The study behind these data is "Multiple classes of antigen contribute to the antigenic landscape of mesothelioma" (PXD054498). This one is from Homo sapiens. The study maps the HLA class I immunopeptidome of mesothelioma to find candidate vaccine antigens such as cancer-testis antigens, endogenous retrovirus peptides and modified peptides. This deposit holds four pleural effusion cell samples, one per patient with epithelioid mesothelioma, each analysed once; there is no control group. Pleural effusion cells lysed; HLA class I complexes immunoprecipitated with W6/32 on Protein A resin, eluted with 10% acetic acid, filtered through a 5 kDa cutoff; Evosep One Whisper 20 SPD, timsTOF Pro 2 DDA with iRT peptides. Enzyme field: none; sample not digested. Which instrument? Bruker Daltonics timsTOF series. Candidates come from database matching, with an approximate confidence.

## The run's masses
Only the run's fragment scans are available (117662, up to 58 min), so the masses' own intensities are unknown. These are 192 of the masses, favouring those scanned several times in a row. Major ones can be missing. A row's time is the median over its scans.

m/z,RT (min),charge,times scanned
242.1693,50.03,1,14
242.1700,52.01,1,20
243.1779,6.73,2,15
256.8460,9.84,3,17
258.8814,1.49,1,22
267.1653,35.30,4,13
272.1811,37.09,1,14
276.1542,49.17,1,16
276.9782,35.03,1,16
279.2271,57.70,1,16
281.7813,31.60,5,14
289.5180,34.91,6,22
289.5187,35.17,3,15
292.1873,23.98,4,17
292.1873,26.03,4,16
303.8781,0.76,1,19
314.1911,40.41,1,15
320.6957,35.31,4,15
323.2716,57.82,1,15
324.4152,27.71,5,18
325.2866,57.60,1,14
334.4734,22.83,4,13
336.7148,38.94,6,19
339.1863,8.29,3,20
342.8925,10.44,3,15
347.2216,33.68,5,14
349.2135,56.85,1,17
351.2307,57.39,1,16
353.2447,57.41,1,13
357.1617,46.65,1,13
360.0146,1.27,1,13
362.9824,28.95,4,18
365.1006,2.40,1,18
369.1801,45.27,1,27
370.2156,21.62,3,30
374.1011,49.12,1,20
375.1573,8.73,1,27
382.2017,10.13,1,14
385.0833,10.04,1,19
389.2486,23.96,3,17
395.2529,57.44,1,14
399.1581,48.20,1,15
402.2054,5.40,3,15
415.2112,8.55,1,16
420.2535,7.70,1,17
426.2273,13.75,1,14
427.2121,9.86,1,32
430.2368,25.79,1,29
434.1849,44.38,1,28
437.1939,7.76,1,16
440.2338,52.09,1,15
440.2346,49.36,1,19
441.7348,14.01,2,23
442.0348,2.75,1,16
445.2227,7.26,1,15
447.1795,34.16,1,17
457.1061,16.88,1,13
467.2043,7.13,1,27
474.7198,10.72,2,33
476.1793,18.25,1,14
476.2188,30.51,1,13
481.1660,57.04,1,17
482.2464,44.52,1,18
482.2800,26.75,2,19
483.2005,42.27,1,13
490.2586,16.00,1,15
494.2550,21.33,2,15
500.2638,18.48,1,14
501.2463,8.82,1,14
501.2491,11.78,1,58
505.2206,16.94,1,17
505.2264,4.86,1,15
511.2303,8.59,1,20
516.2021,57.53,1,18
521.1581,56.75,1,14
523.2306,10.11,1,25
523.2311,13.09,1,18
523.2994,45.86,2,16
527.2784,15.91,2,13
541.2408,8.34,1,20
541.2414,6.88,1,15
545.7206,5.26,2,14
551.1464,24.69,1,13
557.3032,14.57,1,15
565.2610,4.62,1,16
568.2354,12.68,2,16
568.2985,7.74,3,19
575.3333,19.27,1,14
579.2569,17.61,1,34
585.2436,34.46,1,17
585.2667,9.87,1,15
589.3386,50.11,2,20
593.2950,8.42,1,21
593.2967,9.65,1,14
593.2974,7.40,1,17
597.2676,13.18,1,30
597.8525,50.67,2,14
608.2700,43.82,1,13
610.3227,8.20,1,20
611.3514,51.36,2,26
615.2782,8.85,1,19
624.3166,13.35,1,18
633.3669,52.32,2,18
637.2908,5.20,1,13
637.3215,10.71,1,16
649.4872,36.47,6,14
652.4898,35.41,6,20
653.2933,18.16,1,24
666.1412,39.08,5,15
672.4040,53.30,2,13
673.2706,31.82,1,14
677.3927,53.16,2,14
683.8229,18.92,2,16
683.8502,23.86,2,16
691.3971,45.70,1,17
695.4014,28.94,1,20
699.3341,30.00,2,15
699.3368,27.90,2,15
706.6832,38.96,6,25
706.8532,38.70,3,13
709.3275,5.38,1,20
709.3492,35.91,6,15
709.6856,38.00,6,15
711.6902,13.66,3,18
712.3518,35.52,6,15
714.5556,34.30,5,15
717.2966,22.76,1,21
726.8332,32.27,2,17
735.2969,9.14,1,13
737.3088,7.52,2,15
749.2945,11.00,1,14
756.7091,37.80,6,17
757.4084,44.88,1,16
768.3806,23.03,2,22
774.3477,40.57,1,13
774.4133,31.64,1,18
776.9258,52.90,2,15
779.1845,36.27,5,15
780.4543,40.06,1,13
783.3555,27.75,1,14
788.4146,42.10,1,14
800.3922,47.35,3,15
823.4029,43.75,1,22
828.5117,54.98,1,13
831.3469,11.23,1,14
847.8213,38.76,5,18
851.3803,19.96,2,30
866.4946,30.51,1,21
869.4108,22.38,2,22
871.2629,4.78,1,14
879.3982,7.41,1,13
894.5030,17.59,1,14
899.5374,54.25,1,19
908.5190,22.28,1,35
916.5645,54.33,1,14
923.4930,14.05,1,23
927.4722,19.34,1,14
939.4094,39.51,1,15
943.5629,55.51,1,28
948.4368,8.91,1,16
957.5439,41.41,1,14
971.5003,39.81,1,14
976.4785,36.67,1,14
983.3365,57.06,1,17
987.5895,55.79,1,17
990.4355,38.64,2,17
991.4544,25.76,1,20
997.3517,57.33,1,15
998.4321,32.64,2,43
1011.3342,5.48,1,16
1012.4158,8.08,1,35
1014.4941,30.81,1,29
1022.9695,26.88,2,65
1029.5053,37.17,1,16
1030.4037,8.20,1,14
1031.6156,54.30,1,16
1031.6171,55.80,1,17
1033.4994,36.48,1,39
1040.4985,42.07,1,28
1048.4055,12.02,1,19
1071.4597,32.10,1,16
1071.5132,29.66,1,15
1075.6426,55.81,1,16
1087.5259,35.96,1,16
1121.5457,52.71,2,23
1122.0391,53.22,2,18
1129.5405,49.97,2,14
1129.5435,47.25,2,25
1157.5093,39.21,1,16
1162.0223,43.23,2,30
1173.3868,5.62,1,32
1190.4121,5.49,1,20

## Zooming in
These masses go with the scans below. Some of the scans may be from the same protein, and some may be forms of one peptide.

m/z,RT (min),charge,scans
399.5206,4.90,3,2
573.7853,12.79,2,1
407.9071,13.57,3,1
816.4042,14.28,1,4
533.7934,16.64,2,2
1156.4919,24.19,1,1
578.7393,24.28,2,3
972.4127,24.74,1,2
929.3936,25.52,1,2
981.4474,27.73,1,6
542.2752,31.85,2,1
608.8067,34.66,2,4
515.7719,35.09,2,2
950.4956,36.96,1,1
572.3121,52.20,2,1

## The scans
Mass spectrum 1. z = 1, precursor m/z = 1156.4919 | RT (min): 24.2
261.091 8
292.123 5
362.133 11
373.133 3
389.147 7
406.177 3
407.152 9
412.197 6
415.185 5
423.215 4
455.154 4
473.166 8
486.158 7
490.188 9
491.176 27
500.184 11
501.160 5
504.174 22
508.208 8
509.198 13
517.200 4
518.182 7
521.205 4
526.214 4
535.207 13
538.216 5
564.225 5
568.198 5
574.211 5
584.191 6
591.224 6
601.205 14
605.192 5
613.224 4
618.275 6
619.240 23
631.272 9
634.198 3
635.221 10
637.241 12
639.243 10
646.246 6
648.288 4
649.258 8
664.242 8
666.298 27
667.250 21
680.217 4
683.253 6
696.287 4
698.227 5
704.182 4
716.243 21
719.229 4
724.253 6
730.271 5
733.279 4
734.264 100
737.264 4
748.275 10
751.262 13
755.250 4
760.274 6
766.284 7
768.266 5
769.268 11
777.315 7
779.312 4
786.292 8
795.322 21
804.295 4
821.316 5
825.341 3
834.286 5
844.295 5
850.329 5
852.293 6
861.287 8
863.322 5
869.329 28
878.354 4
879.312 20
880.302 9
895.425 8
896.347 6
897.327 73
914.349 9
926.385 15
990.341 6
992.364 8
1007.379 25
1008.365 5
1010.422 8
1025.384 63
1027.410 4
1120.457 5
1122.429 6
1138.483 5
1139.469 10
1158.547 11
Peptide call: TEMEQDYQL
Estimated confidence: 90%
Alternatives: -
Source protein: Serglycin (SRGN, P10124)
Fragment matches:
- y3, 423.215
- y5, 666.298
- y6, 795.322
- y7, 926.385
- b3, 362.133
- b4, 491.176
- b5, 619.240
- b6, 734.264
- b7, 897.327
- b8, 1025.384
- y4-NH3, 521.205
- y5-H2O, 648.288
- y5-NH3, 649.258
- y6-H2O, 777.315
- b4-H2O, 473.166
- b5-H2O, 601.205
- b6-H2O, 716.243
- b7-H2O, 879.312
- b7-NH3, 880.302
- b8-H2O, 1007.379
- b8-NH3, 1008.365
- a7, 869.329
- parent-H2O, 1138.483
- parent-NH3, 1139.469
- EM internal, 261.091
- YQ internal, 292.123
- EQD internal, 373.133
- MEQ internal, 389.147
- QDY internal, 407.152
- MEQD internal, 504.174
- EMEQ internal, 518.182
- QDYQ internal, 535.207

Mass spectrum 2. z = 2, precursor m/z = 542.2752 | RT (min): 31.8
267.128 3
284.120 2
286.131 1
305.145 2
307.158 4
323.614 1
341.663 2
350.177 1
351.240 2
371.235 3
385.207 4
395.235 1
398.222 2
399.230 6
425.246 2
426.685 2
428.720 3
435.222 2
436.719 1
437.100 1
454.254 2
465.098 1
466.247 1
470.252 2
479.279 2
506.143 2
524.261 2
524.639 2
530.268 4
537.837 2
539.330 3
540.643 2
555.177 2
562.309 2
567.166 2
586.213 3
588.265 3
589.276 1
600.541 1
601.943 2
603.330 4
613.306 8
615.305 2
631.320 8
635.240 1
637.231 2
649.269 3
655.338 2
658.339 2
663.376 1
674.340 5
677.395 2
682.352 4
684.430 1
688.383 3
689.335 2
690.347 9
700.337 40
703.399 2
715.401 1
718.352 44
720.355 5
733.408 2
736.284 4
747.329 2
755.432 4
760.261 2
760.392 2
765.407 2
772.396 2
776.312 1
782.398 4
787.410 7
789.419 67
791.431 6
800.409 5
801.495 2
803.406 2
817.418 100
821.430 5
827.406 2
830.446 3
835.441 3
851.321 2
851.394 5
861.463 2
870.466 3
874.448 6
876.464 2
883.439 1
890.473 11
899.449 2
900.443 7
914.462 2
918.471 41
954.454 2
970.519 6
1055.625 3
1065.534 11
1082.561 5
Peptide call: REIMTSVTF
Estimated confidence: 99%
Alternatives: -
Source protein: Transcription factor SOX-6 (SOX6, P35712)
Fragment matches:
- y2, 267.128
- b3, 399.230
- b4, 530.268
- b5, 631.320
- b6, 718.352
- b7, 817.418
- b8, 918.471
- y4-H2O, 435.222
- b5-H2O, 613.306
- b5-H2O²⁺, 307.158
- b6-H2O, 700.337
- b7-NH3, 800.409
- b8-H2O, 900.443
- a3, 371.235
- a5, 603.330
- a6, 690.347
- a7, 789.419
- a8, 890.473

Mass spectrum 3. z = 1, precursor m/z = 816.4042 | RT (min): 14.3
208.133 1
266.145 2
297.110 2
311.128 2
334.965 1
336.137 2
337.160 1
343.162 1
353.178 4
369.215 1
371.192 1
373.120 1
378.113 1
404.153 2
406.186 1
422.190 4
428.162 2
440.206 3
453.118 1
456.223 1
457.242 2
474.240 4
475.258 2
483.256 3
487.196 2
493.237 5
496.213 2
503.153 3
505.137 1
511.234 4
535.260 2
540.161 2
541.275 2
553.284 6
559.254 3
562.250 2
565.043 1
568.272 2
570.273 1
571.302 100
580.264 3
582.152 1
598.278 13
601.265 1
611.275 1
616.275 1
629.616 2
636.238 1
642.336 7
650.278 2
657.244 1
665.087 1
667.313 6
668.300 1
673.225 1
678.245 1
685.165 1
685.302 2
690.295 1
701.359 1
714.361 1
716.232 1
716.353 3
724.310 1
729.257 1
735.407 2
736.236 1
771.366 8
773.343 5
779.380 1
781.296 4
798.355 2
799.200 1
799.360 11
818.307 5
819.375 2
Peptide call: SSAPPASSL
Estimated confidence: 99%
Alternatives: -
Source protein: Hepatocyte growth factor-regulated tyrosine kinase substrate (HGS, O14964)
Fragment matches:
- y5, 474.240
- y6, 571.302
- y7, 642.336
- b4, 343.162
- b5, 440.206
- b6, 511.234
- b7, 598.278
- b8, 685.302
- y5-H2O, 456.223
- y6-H2O, 553.284
- b5-H2O, 422.190
- b6-H2O, 493.237
- b7-H2O, 580.264
- b8-H2O, 667.313
- a7, 570.273
- parent-H2O, 798.355
- parent-NH3, 799.360
- APP internal, 266.145
- SAPP internal, 353.178

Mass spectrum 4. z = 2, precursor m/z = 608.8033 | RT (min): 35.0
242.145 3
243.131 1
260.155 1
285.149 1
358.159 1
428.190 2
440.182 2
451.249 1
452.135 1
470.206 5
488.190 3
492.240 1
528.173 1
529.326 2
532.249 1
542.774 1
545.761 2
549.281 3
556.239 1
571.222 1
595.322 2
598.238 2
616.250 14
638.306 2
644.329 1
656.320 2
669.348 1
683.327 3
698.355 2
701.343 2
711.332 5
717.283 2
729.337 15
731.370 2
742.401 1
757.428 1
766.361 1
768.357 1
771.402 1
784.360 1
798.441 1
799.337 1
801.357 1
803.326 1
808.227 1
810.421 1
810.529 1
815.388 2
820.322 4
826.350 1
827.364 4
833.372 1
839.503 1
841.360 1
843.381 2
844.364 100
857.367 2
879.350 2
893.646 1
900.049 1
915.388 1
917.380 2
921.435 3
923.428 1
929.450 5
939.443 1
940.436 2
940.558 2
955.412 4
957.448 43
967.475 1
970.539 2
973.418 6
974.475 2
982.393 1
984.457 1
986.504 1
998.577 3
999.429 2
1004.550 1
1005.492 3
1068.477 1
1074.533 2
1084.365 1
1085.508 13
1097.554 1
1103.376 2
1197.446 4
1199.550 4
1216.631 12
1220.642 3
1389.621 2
Peptide call: KENDELDIQL
Estimated confidence: 99%
Alternatives: -
Source protein: Protein diaphanous homolog 2 (DIAPH2, O60879)
Fragment matches:
- y2, 260.155
- b5, 616.250
- b6, 729.337
- b7, 844.364
- b8, 957.448
- b9, 1085.508
- y2-H2O, 242.145
- y2-NH3, 243.131
- b5-H2O, 598.238
- b6-H2O, 711.332
- b7-H2O, 826.350
- b8-H2O, 939.443
- b9-NH3, 1068.477
- a6, 701.343
- a8, 929.450
- DEL internal, 358.159

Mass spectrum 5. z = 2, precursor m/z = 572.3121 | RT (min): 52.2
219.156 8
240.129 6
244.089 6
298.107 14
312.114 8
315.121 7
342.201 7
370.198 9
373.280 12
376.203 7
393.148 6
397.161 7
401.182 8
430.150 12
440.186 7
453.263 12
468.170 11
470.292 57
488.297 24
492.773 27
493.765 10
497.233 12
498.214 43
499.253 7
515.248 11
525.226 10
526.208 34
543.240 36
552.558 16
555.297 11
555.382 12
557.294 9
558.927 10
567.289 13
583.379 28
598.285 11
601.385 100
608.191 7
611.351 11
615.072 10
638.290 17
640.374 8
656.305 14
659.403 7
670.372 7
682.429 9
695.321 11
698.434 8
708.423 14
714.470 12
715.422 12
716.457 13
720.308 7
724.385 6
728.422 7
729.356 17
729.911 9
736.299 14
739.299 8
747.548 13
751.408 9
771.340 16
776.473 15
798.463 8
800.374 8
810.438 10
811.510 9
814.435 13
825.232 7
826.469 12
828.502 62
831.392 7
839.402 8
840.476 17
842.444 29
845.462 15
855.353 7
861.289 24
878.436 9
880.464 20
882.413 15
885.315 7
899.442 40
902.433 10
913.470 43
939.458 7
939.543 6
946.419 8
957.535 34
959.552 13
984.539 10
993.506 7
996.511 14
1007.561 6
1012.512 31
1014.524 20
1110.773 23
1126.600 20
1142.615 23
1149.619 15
Peptide call: GEENILDKLL
Estimated confidence: 99%
Alternatives: -
Source protein: Protein diaphanous homolog 2 (DIAPH2, O60879)
Fragment matches:
- y3, 373.280
- y4, 488.297
- y5, 601.385
- y6, 714.470
- y7, 828.502
- y8, 957.535
- b4, 430.150
- b5, 543.240
- b6, 656.305
- b7, 771.340
- b8, 899.442
- b9, 1012.512
- y4-H2O, 470.292
- y5-H2O, 583.379
- y7-NH3, 811.510
- y8-H2O, 939.543
- b3-H2O, 298.107
- b5-H2O, 525.226
- b5-NH3, 526.208
- b6-H2O, 638.290
- b8-NH3, 882.413
- ILD internal, 342.201

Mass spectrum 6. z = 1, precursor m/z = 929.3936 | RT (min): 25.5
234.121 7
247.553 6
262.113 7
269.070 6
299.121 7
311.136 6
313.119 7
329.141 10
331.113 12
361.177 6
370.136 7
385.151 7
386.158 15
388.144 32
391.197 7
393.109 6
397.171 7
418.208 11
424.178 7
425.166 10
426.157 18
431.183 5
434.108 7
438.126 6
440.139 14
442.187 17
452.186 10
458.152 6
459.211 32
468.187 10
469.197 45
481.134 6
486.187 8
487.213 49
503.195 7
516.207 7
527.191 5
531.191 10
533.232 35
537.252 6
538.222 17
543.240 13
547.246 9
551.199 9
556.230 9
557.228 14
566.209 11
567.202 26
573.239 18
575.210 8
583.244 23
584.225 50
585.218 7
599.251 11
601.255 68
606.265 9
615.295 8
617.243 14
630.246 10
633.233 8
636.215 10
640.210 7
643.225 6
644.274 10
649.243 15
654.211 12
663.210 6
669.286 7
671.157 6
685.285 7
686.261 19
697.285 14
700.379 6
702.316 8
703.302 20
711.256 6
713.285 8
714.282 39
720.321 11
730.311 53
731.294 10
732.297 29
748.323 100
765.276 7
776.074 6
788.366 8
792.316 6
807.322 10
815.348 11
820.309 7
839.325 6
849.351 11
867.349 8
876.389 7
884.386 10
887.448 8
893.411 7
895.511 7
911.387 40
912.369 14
Peptide call: NTDGVNFY
Estimated confidence: 99%
Alternatives: -
Source protein: Retinoid-inducible serine carboxypeptidase (SCPEP1, Q9HB40)
Fragment matches:
- y2, 329.141
- y6, 714.282
- y7, 815.348
- b3, 331.113
- b4, 388.144
- b5, 487.213
- b6, 601.255
- b7, 748.323
- y2-H2O, 311.136
- y6-NH3, 697.285
- b4-H2O, 370.136
- b5-H2O, 469.197
- b6-H2O, 583.244
- b6-NH3, 584.225
- b7-H2O, 730.311
- b7-NH3, 731.294
- a5, 459.211
- a7, 720.321
- parent-H2O, 911.387
- parent-NH3, 912.369
- NF-CO internal, 234.121
- NF internal, 262.113
- DGVN internal, 386.158
- GVNF internal, 418.208
- b6-NH3 isotope, 585.218

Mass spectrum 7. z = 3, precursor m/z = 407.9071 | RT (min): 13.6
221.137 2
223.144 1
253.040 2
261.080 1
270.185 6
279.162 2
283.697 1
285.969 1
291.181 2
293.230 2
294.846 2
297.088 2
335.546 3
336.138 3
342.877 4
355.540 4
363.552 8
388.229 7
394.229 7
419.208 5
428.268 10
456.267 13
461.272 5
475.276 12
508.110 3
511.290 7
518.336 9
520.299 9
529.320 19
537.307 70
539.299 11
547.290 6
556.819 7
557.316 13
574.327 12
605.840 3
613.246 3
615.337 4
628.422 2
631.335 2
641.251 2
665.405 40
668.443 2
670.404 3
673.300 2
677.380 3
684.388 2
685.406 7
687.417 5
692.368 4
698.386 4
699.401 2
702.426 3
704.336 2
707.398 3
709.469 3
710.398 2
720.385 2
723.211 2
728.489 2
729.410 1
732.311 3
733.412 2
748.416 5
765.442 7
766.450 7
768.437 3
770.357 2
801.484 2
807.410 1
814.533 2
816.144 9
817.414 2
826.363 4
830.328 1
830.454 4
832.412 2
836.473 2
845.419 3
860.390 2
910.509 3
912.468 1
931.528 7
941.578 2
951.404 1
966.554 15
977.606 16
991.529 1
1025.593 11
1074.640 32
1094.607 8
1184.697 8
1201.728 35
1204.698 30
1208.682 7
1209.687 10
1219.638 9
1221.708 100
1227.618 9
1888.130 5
Peptide call: RIWTKKRSF
Estimated confidence: 98%
Alternatives: -
Source protein: Protein PRR14L (PRR14L, Q5THK1)
Fragment matches:
- y4, 537.307
- y5, 665.405
- y6, 766.450
- b2, 270.185
- b3, 456.267
- b4, 557.316
- b4²⁺, 279.162
- b5, 685.406
- b4-H2O, 539.299
- a3, 428.268
- a4, 529.320
- parent, 1221.708

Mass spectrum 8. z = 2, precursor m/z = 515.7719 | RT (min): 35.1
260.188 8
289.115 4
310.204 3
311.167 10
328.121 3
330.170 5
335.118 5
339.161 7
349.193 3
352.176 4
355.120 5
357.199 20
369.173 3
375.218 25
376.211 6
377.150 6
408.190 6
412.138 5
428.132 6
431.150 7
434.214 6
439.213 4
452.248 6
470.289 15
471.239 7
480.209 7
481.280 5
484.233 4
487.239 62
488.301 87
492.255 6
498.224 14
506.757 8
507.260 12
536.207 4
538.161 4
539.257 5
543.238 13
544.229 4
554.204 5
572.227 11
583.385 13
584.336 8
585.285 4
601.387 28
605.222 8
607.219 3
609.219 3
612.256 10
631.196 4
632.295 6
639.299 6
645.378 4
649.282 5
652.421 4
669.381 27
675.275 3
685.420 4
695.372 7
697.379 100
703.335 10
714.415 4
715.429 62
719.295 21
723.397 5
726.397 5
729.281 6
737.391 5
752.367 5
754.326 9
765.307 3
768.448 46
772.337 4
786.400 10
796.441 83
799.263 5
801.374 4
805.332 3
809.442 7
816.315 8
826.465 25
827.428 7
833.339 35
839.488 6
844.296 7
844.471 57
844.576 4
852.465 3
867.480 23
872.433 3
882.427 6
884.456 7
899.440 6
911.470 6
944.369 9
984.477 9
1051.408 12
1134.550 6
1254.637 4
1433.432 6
Relative to scan 5, this peptide measures about 113.08 Da lighter. The peaks in common include scan 5's b5 and b8. Moved by the same mass: that scan's y4 to 375.218 (y3 here), y5 to 488.301 (y4 here), y6 to 601.387 (y5 here), y7 to 715.429 (y6 here), y8 to 844.471 (y7 here).
Peptide call: GEENILDKL
Estimated confidence: 99%
Alternatives: -
Source protein: Protein diaphanous homolog 2 (DIAPH2, O60879)
Fragment matches:
- y3, 375.218
- y4, 488.301
- y5, 601.387
- y6, 715.429
- y7, 844.471
- b5, 543.238
- b8, 899.440
- y4-H2O, 470.289
- y7-H2O, 826.465
- b4-H2O, 412.138
- b6-NH3, 639.299
- b7-NH3, 754.326
- parent-NH3²⁺, 507.260

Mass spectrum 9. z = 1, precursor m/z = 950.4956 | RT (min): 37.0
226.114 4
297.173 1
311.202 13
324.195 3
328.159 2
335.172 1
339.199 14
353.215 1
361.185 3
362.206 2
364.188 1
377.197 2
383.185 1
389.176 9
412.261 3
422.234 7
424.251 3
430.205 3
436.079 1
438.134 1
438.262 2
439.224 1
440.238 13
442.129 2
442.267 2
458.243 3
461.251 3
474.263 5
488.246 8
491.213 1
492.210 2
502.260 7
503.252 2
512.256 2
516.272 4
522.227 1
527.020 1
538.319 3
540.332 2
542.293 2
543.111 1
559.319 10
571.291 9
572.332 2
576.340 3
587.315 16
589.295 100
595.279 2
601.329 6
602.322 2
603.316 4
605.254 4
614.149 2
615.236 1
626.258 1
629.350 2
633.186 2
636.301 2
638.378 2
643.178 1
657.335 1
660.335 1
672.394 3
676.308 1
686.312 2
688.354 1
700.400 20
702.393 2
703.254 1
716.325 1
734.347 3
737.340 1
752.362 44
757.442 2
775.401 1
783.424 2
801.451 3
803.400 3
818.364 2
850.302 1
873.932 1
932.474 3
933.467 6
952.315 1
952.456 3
Peptide call: VVYPGAITM
Estimated confidence: 99%
Alternatives: -
Source protein: Transcription factor SOX-6 (SOX6, P35712)
Fragment matches:
- y3, 364.188
- y6, 589.295
- y7, 752.362
- b3, 362.206
- b6, 587.315
- b7, 700.400
- b8, 801.451
- y6-H2O, 571.291
- y7-H2O, 734.347
- a6, 559.319
- parent-NH3, 933.467
- PGA internal, 226.114
- PGAI internal, 339.199
- YPGA internal, 389.176

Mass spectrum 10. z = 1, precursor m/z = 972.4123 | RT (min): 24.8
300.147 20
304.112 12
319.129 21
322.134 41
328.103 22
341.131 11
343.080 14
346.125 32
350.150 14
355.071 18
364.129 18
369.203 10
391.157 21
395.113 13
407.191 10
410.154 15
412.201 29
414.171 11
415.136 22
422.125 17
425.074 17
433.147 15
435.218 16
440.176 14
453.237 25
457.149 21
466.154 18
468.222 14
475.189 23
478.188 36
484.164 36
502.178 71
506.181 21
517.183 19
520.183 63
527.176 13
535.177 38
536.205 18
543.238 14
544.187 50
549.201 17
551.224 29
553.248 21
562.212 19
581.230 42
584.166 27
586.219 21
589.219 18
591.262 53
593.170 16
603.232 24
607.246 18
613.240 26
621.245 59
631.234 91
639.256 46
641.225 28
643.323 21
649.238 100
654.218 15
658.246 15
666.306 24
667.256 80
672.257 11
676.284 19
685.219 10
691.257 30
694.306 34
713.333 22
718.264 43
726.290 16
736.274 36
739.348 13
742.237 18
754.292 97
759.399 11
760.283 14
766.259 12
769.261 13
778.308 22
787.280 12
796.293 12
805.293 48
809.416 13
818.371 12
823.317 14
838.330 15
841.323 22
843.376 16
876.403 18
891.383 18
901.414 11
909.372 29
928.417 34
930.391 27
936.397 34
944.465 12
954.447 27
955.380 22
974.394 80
Peptide call: SEESSFSSL
Estimated confidence: 99%
Alternatives: -
Source protein: Protein PRR14L (PRR14L, Q5THK1)
Fragment matches:
- y4, 453.237
- b3, 346.125
- b5, 520.183
- b6, 667.256
- b7, 754.292
- b8, 841.323
- y4-H2O, 435.218
- b5-H2O, 502.178
- b6-H2O, 649.238
- b7-H2O, 736.274
- b8-H2O, 823.317
- a6, 639.256
- a7, 726.290
- parent-NH3, 955.380
- ESS internal, 304.112

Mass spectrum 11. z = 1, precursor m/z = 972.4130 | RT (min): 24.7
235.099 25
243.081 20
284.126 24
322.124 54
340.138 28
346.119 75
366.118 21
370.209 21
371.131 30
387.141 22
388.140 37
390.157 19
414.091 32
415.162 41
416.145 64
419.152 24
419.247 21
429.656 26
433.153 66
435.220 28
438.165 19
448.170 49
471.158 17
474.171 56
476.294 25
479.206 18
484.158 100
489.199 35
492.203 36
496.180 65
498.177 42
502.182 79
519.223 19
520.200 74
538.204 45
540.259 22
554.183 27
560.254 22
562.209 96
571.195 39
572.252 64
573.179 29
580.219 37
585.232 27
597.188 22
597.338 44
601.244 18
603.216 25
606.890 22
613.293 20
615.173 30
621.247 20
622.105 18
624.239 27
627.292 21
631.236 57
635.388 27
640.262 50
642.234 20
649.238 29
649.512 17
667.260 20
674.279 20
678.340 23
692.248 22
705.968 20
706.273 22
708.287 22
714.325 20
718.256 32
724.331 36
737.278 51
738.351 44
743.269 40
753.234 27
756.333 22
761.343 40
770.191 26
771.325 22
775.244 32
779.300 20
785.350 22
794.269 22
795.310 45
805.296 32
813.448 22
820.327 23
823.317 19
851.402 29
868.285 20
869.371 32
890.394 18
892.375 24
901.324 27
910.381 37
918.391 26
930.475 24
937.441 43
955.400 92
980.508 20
Peptide call: SEESSFSSL
Estimated confidence: 99%
Alternatives: -
Source protein: Protein PRR14L (PRR14L, Q5THK1)
Fragment matches:
- y5, 540.259
- y6, 627.292
- y7, 756.333
- b3, 346.119
- b4, 433.153
- b6, 667.260
- y4-H2O, 435.220
- b5-H2O, 502.182
- b6-H2O, 649.238
- b8-H2O, 823.317
- parent-NH3, 955.400

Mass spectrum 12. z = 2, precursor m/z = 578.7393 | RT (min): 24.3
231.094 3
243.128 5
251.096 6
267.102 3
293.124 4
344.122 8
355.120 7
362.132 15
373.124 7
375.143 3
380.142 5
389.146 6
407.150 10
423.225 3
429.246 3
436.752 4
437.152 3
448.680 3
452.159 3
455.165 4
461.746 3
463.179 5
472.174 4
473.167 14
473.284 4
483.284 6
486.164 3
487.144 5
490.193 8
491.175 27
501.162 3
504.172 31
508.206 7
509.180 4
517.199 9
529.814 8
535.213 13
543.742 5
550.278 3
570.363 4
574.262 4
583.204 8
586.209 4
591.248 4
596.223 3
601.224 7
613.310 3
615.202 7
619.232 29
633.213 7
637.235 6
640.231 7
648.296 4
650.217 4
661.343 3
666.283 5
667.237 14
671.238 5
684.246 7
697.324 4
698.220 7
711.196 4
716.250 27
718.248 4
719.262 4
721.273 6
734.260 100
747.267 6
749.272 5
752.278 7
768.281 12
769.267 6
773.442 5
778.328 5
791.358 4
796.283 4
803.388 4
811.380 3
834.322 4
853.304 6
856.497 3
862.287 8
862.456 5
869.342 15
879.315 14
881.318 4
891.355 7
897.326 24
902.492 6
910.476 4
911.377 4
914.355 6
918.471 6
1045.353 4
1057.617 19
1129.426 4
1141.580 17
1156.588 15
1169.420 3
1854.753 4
The same neutral mass as scan 1, in a different charge state and at about the same time. The peaks in common include scan 1's b3, b4, b5, b6, b7, y3 and y5.
Peptide call: TEMEQDYQL
Estimated confidence: 99%
Alternatives: -
Source protein: Serglycin (SRGN, P10124)
Fragment matches:
- y3, 423.225
- y5, 666.283
- b2, 231.094
- b3, 362.132
- b4, 491.175
- b5, 619.232
- b6, 734.260
- b7, 897.326
- y2-NH3, 243.128
- y5-H2O, 648.296
- y6-NH3, 778.328
- b3-H2O, 344.122
- b4-H2O, 473.167
- b5-H2O, 601.224
- b6-H2O, 716.250
- b7-H2O, 879.315
- a4, 463.179
- MEQ internal, 389.146
- QDY internal, 407.150
- MEQD internal, 504.172
- QDYQ internal, 535.213

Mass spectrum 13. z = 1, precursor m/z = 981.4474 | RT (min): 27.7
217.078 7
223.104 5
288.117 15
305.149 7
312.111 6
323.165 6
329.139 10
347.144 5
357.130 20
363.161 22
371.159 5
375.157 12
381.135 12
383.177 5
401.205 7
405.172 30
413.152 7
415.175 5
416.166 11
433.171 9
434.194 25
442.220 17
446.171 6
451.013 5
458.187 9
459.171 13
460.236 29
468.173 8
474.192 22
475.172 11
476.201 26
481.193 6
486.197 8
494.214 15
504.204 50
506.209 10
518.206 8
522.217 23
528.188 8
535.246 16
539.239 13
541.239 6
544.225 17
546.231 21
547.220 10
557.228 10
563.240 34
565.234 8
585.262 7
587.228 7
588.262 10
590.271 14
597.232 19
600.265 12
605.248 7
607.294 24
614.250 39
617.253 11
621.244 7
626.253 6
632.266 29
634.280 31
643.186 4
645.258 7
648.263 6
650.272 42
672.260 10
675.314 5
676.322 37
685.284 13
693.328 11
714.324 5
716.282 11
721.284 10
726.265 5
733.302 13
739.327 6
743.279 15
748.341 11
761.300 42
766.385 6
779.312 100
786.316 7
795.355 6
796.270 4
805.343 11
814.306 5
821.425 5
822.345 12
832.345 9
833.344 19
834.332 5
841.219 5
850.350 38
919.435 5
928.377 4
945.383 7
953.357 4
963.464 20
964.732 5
Peptide call: SEASFQEAL
Estimated confidence: 99%
Alternatives: -
Source protein: Glutamate--cysteine ligase regulatory subunit (GCLM, P48507)
Fragment matches:
- y4, 460.236
- y5, 607.294
- b2, 217.078
- b3, 288.117
- b5, 522.217
- b6, 650.272
- b7, 779.312
- b8, 850.350
- y4-H2O, 442.220
- y5-NH3, 590.271
- y6-H2O, 676.322
- y7-NH3, 748.341
- b5-H2O, 504.204
- b6-H2O, 632.266
- b7-H2O, 761.300
- b8-H2O, 832.345
- a5, 494.214
- a8, 822.345
- QEA internal, 329.139
- SFQ internal, 363.161
- FQE internal, 405.172
- ASFQ internal, 434.194

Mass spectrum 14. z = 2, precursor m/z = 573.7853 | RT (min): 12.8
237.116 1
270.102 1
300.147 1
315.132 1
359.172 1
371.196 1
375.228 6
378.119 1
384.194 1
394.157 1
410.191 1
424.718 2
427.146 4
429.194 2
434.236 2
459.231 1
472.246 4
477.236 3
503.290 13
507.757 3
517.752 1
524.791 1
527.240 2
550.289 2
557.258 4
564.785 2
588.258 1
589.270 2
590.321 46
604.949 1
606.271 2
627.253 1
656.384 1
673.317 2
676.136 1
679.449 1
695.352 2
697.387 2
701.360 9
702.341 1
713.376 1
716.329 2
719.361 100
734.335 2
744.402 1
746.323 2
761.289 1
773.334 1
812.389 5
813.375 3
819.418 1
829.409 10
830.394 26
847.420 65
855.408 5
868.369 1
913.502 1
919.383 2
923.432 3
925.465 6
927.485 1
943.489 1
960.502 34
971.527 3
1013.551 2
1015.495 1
Peptide call: GELQESQSRL
Estimated confidence: 99%
Alternatives: -
Source protein: NF-kappa-B essential modulator (IKBKG, Q9Y6K9)
Fragment matches:
- y3, 375.228
- y4, 503.290
- y5, 590.321
- y6, 719.361
- y7, 847.420
- y8, 960.502
- b5, 557.258
- y6-H2O, 701.360
- y6-NH3, 702.341
- y7-H2O, 829.409
- y7-NH3, 830.394
- y8-NH3, 943.489
- y8-NH3²⁺, 472.246
- b6-NH3, 627.253
- parent-H2O²⁺, 564.785
- SQSR internal, 459.231

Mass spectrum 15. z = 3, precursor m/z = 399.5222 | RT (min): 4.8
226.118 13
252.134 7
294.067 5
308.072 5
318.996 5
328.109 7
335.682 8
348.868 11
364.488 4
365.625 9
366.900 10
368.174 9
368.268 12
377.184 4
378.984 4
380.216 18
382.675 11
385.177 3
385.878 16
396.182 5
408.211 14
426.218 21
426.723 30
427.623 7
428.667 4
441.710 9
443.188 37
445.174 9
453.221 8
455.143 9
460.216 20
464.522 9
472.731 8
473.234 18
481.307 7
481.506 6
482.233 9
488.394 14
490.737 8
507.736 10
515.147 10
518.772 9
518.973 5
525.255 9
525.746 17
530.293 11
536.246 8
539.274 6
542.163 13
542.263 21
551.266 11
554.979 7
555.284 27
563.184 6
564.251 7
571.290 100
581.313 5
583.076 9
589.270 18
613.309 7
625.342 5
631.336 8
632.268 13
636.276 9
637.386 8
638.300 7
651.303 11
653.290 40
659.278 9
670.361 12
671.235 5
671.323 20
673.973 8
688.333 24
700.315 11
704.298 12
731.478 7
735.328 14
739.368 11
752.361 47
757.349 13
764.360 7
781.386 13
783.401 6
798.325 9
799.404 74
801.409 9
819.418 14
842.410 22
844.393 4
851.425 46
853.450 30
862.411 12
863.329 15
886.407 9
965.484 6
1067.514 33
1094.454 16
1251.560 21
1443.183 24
Peptide call: no reliable match

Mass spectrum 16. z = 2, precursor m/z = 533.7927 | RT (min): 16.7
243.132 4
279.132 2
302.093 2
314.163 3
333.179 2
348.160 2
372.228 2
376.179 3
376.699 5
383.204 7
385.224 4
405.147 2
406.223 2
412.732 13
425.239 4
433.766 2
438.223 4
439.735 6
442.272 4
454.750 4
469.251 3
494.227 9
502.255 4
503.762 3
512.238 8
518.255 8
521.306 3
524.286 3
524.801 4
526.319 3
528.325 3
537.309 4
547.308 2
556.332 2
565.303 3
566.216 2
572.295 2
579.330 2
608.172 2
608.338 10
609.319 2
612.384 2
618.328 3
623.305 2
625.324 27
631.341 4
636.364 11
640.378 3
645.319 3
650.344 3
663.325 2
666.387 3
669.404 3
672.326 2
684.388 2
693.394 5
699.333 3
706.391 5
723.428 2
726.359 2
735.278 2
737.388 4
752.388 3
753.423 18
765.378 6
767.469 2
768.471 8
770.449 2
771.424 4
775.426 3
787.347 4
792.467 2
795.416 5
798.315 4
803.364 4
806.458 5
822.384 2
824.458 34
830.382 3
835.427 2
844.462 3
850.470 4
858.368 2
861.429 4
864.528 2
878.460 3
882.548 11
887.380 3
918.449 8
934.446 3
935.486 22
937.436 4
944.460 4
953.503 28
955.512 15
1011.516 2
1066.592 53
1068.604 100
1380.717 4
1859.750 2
Peptide call: IEAKLEGHGL
Estimated confidence: 99%
Alternatives: -
Source protein: EH domain-containing protein 2 (EHD2, Q9NZN4)
Fragment matches:
- y4, 383.204
- y5, 512.238
- y6, 625.324
- y7, 753.423
- y8, 824.458
- y8²⁺, 412.732
- y9, 953.503
- b2, 243.132
- b3, 314.163
- b4, 442.272
- b6, 684.388
- b8, 878.460
- b8²⁺, 439.735
- b9, 935.486
- y5-H2O, 494.227
- y8-H2O, 806.458
- b4-NH3, 425.239
- b6-H2O, 666.387
- b8-NH3, 861.429
- b9-NH3, 918.449
- a8, 850.470
- parent-H2O²⁺, 524.801
- parent, 1066.592

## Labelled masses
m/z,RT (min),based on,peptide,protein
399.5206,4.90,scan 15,unknown,-
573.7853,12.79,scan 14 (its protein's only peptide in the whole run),GELQESQSRL,IKBKG (rests on one peptide)
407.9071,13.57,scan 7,RIWTKKRSF,PRR14L
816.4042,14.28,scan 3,SSAPPASSL,HGS
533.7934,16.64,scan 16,IEAKLEGHGL,EHD2
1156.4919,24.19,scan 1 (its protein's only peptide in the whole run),TEMEQDYQL,SRGN (rests on one peptide)
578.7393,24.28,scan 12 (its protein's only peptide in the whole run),TEMEQDYQL,SRGN (rests on one peptide)
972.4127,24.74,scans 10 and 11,SEESSFSSL,PRR14L
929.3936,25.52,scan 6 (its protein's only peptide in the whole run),NTDGVNFY,SCPEP1 (rests on one peptide)
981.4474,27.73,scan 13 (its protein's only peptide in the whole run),SEASFQEAL,GCLM (rests on one peptide)
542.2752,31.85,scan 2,REIMTSVTF,SOX6
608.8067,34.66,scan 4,KENDELDIQL,DIAPH2
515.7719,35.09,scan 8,GEENILDKL,DIAPH2
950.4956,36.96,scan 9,VVYPGAITM,SOX6
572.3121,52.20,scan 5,GEENILDKLL,DIAPH2

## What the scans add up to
- Scans 2 and 9: 2 peptides of Transcription factor SOX-6 (SOX6, P35712). These scans cover residues 109-117 and 741-749 of its 828 residues.
- Scans 4, 5 and 8: 3 peptides of Protein diaphanous homolog 2 (DIAPH2, O60879). These scans cover residues 286-295 and 368-377 of its 1101 residues.
- Scans 7, 10 and 11: 2 peptides of Protein PRR14L (PRR14L, Q5THK1). These scans cover residues 507-515 and 1833-1841 of its 2151 residues.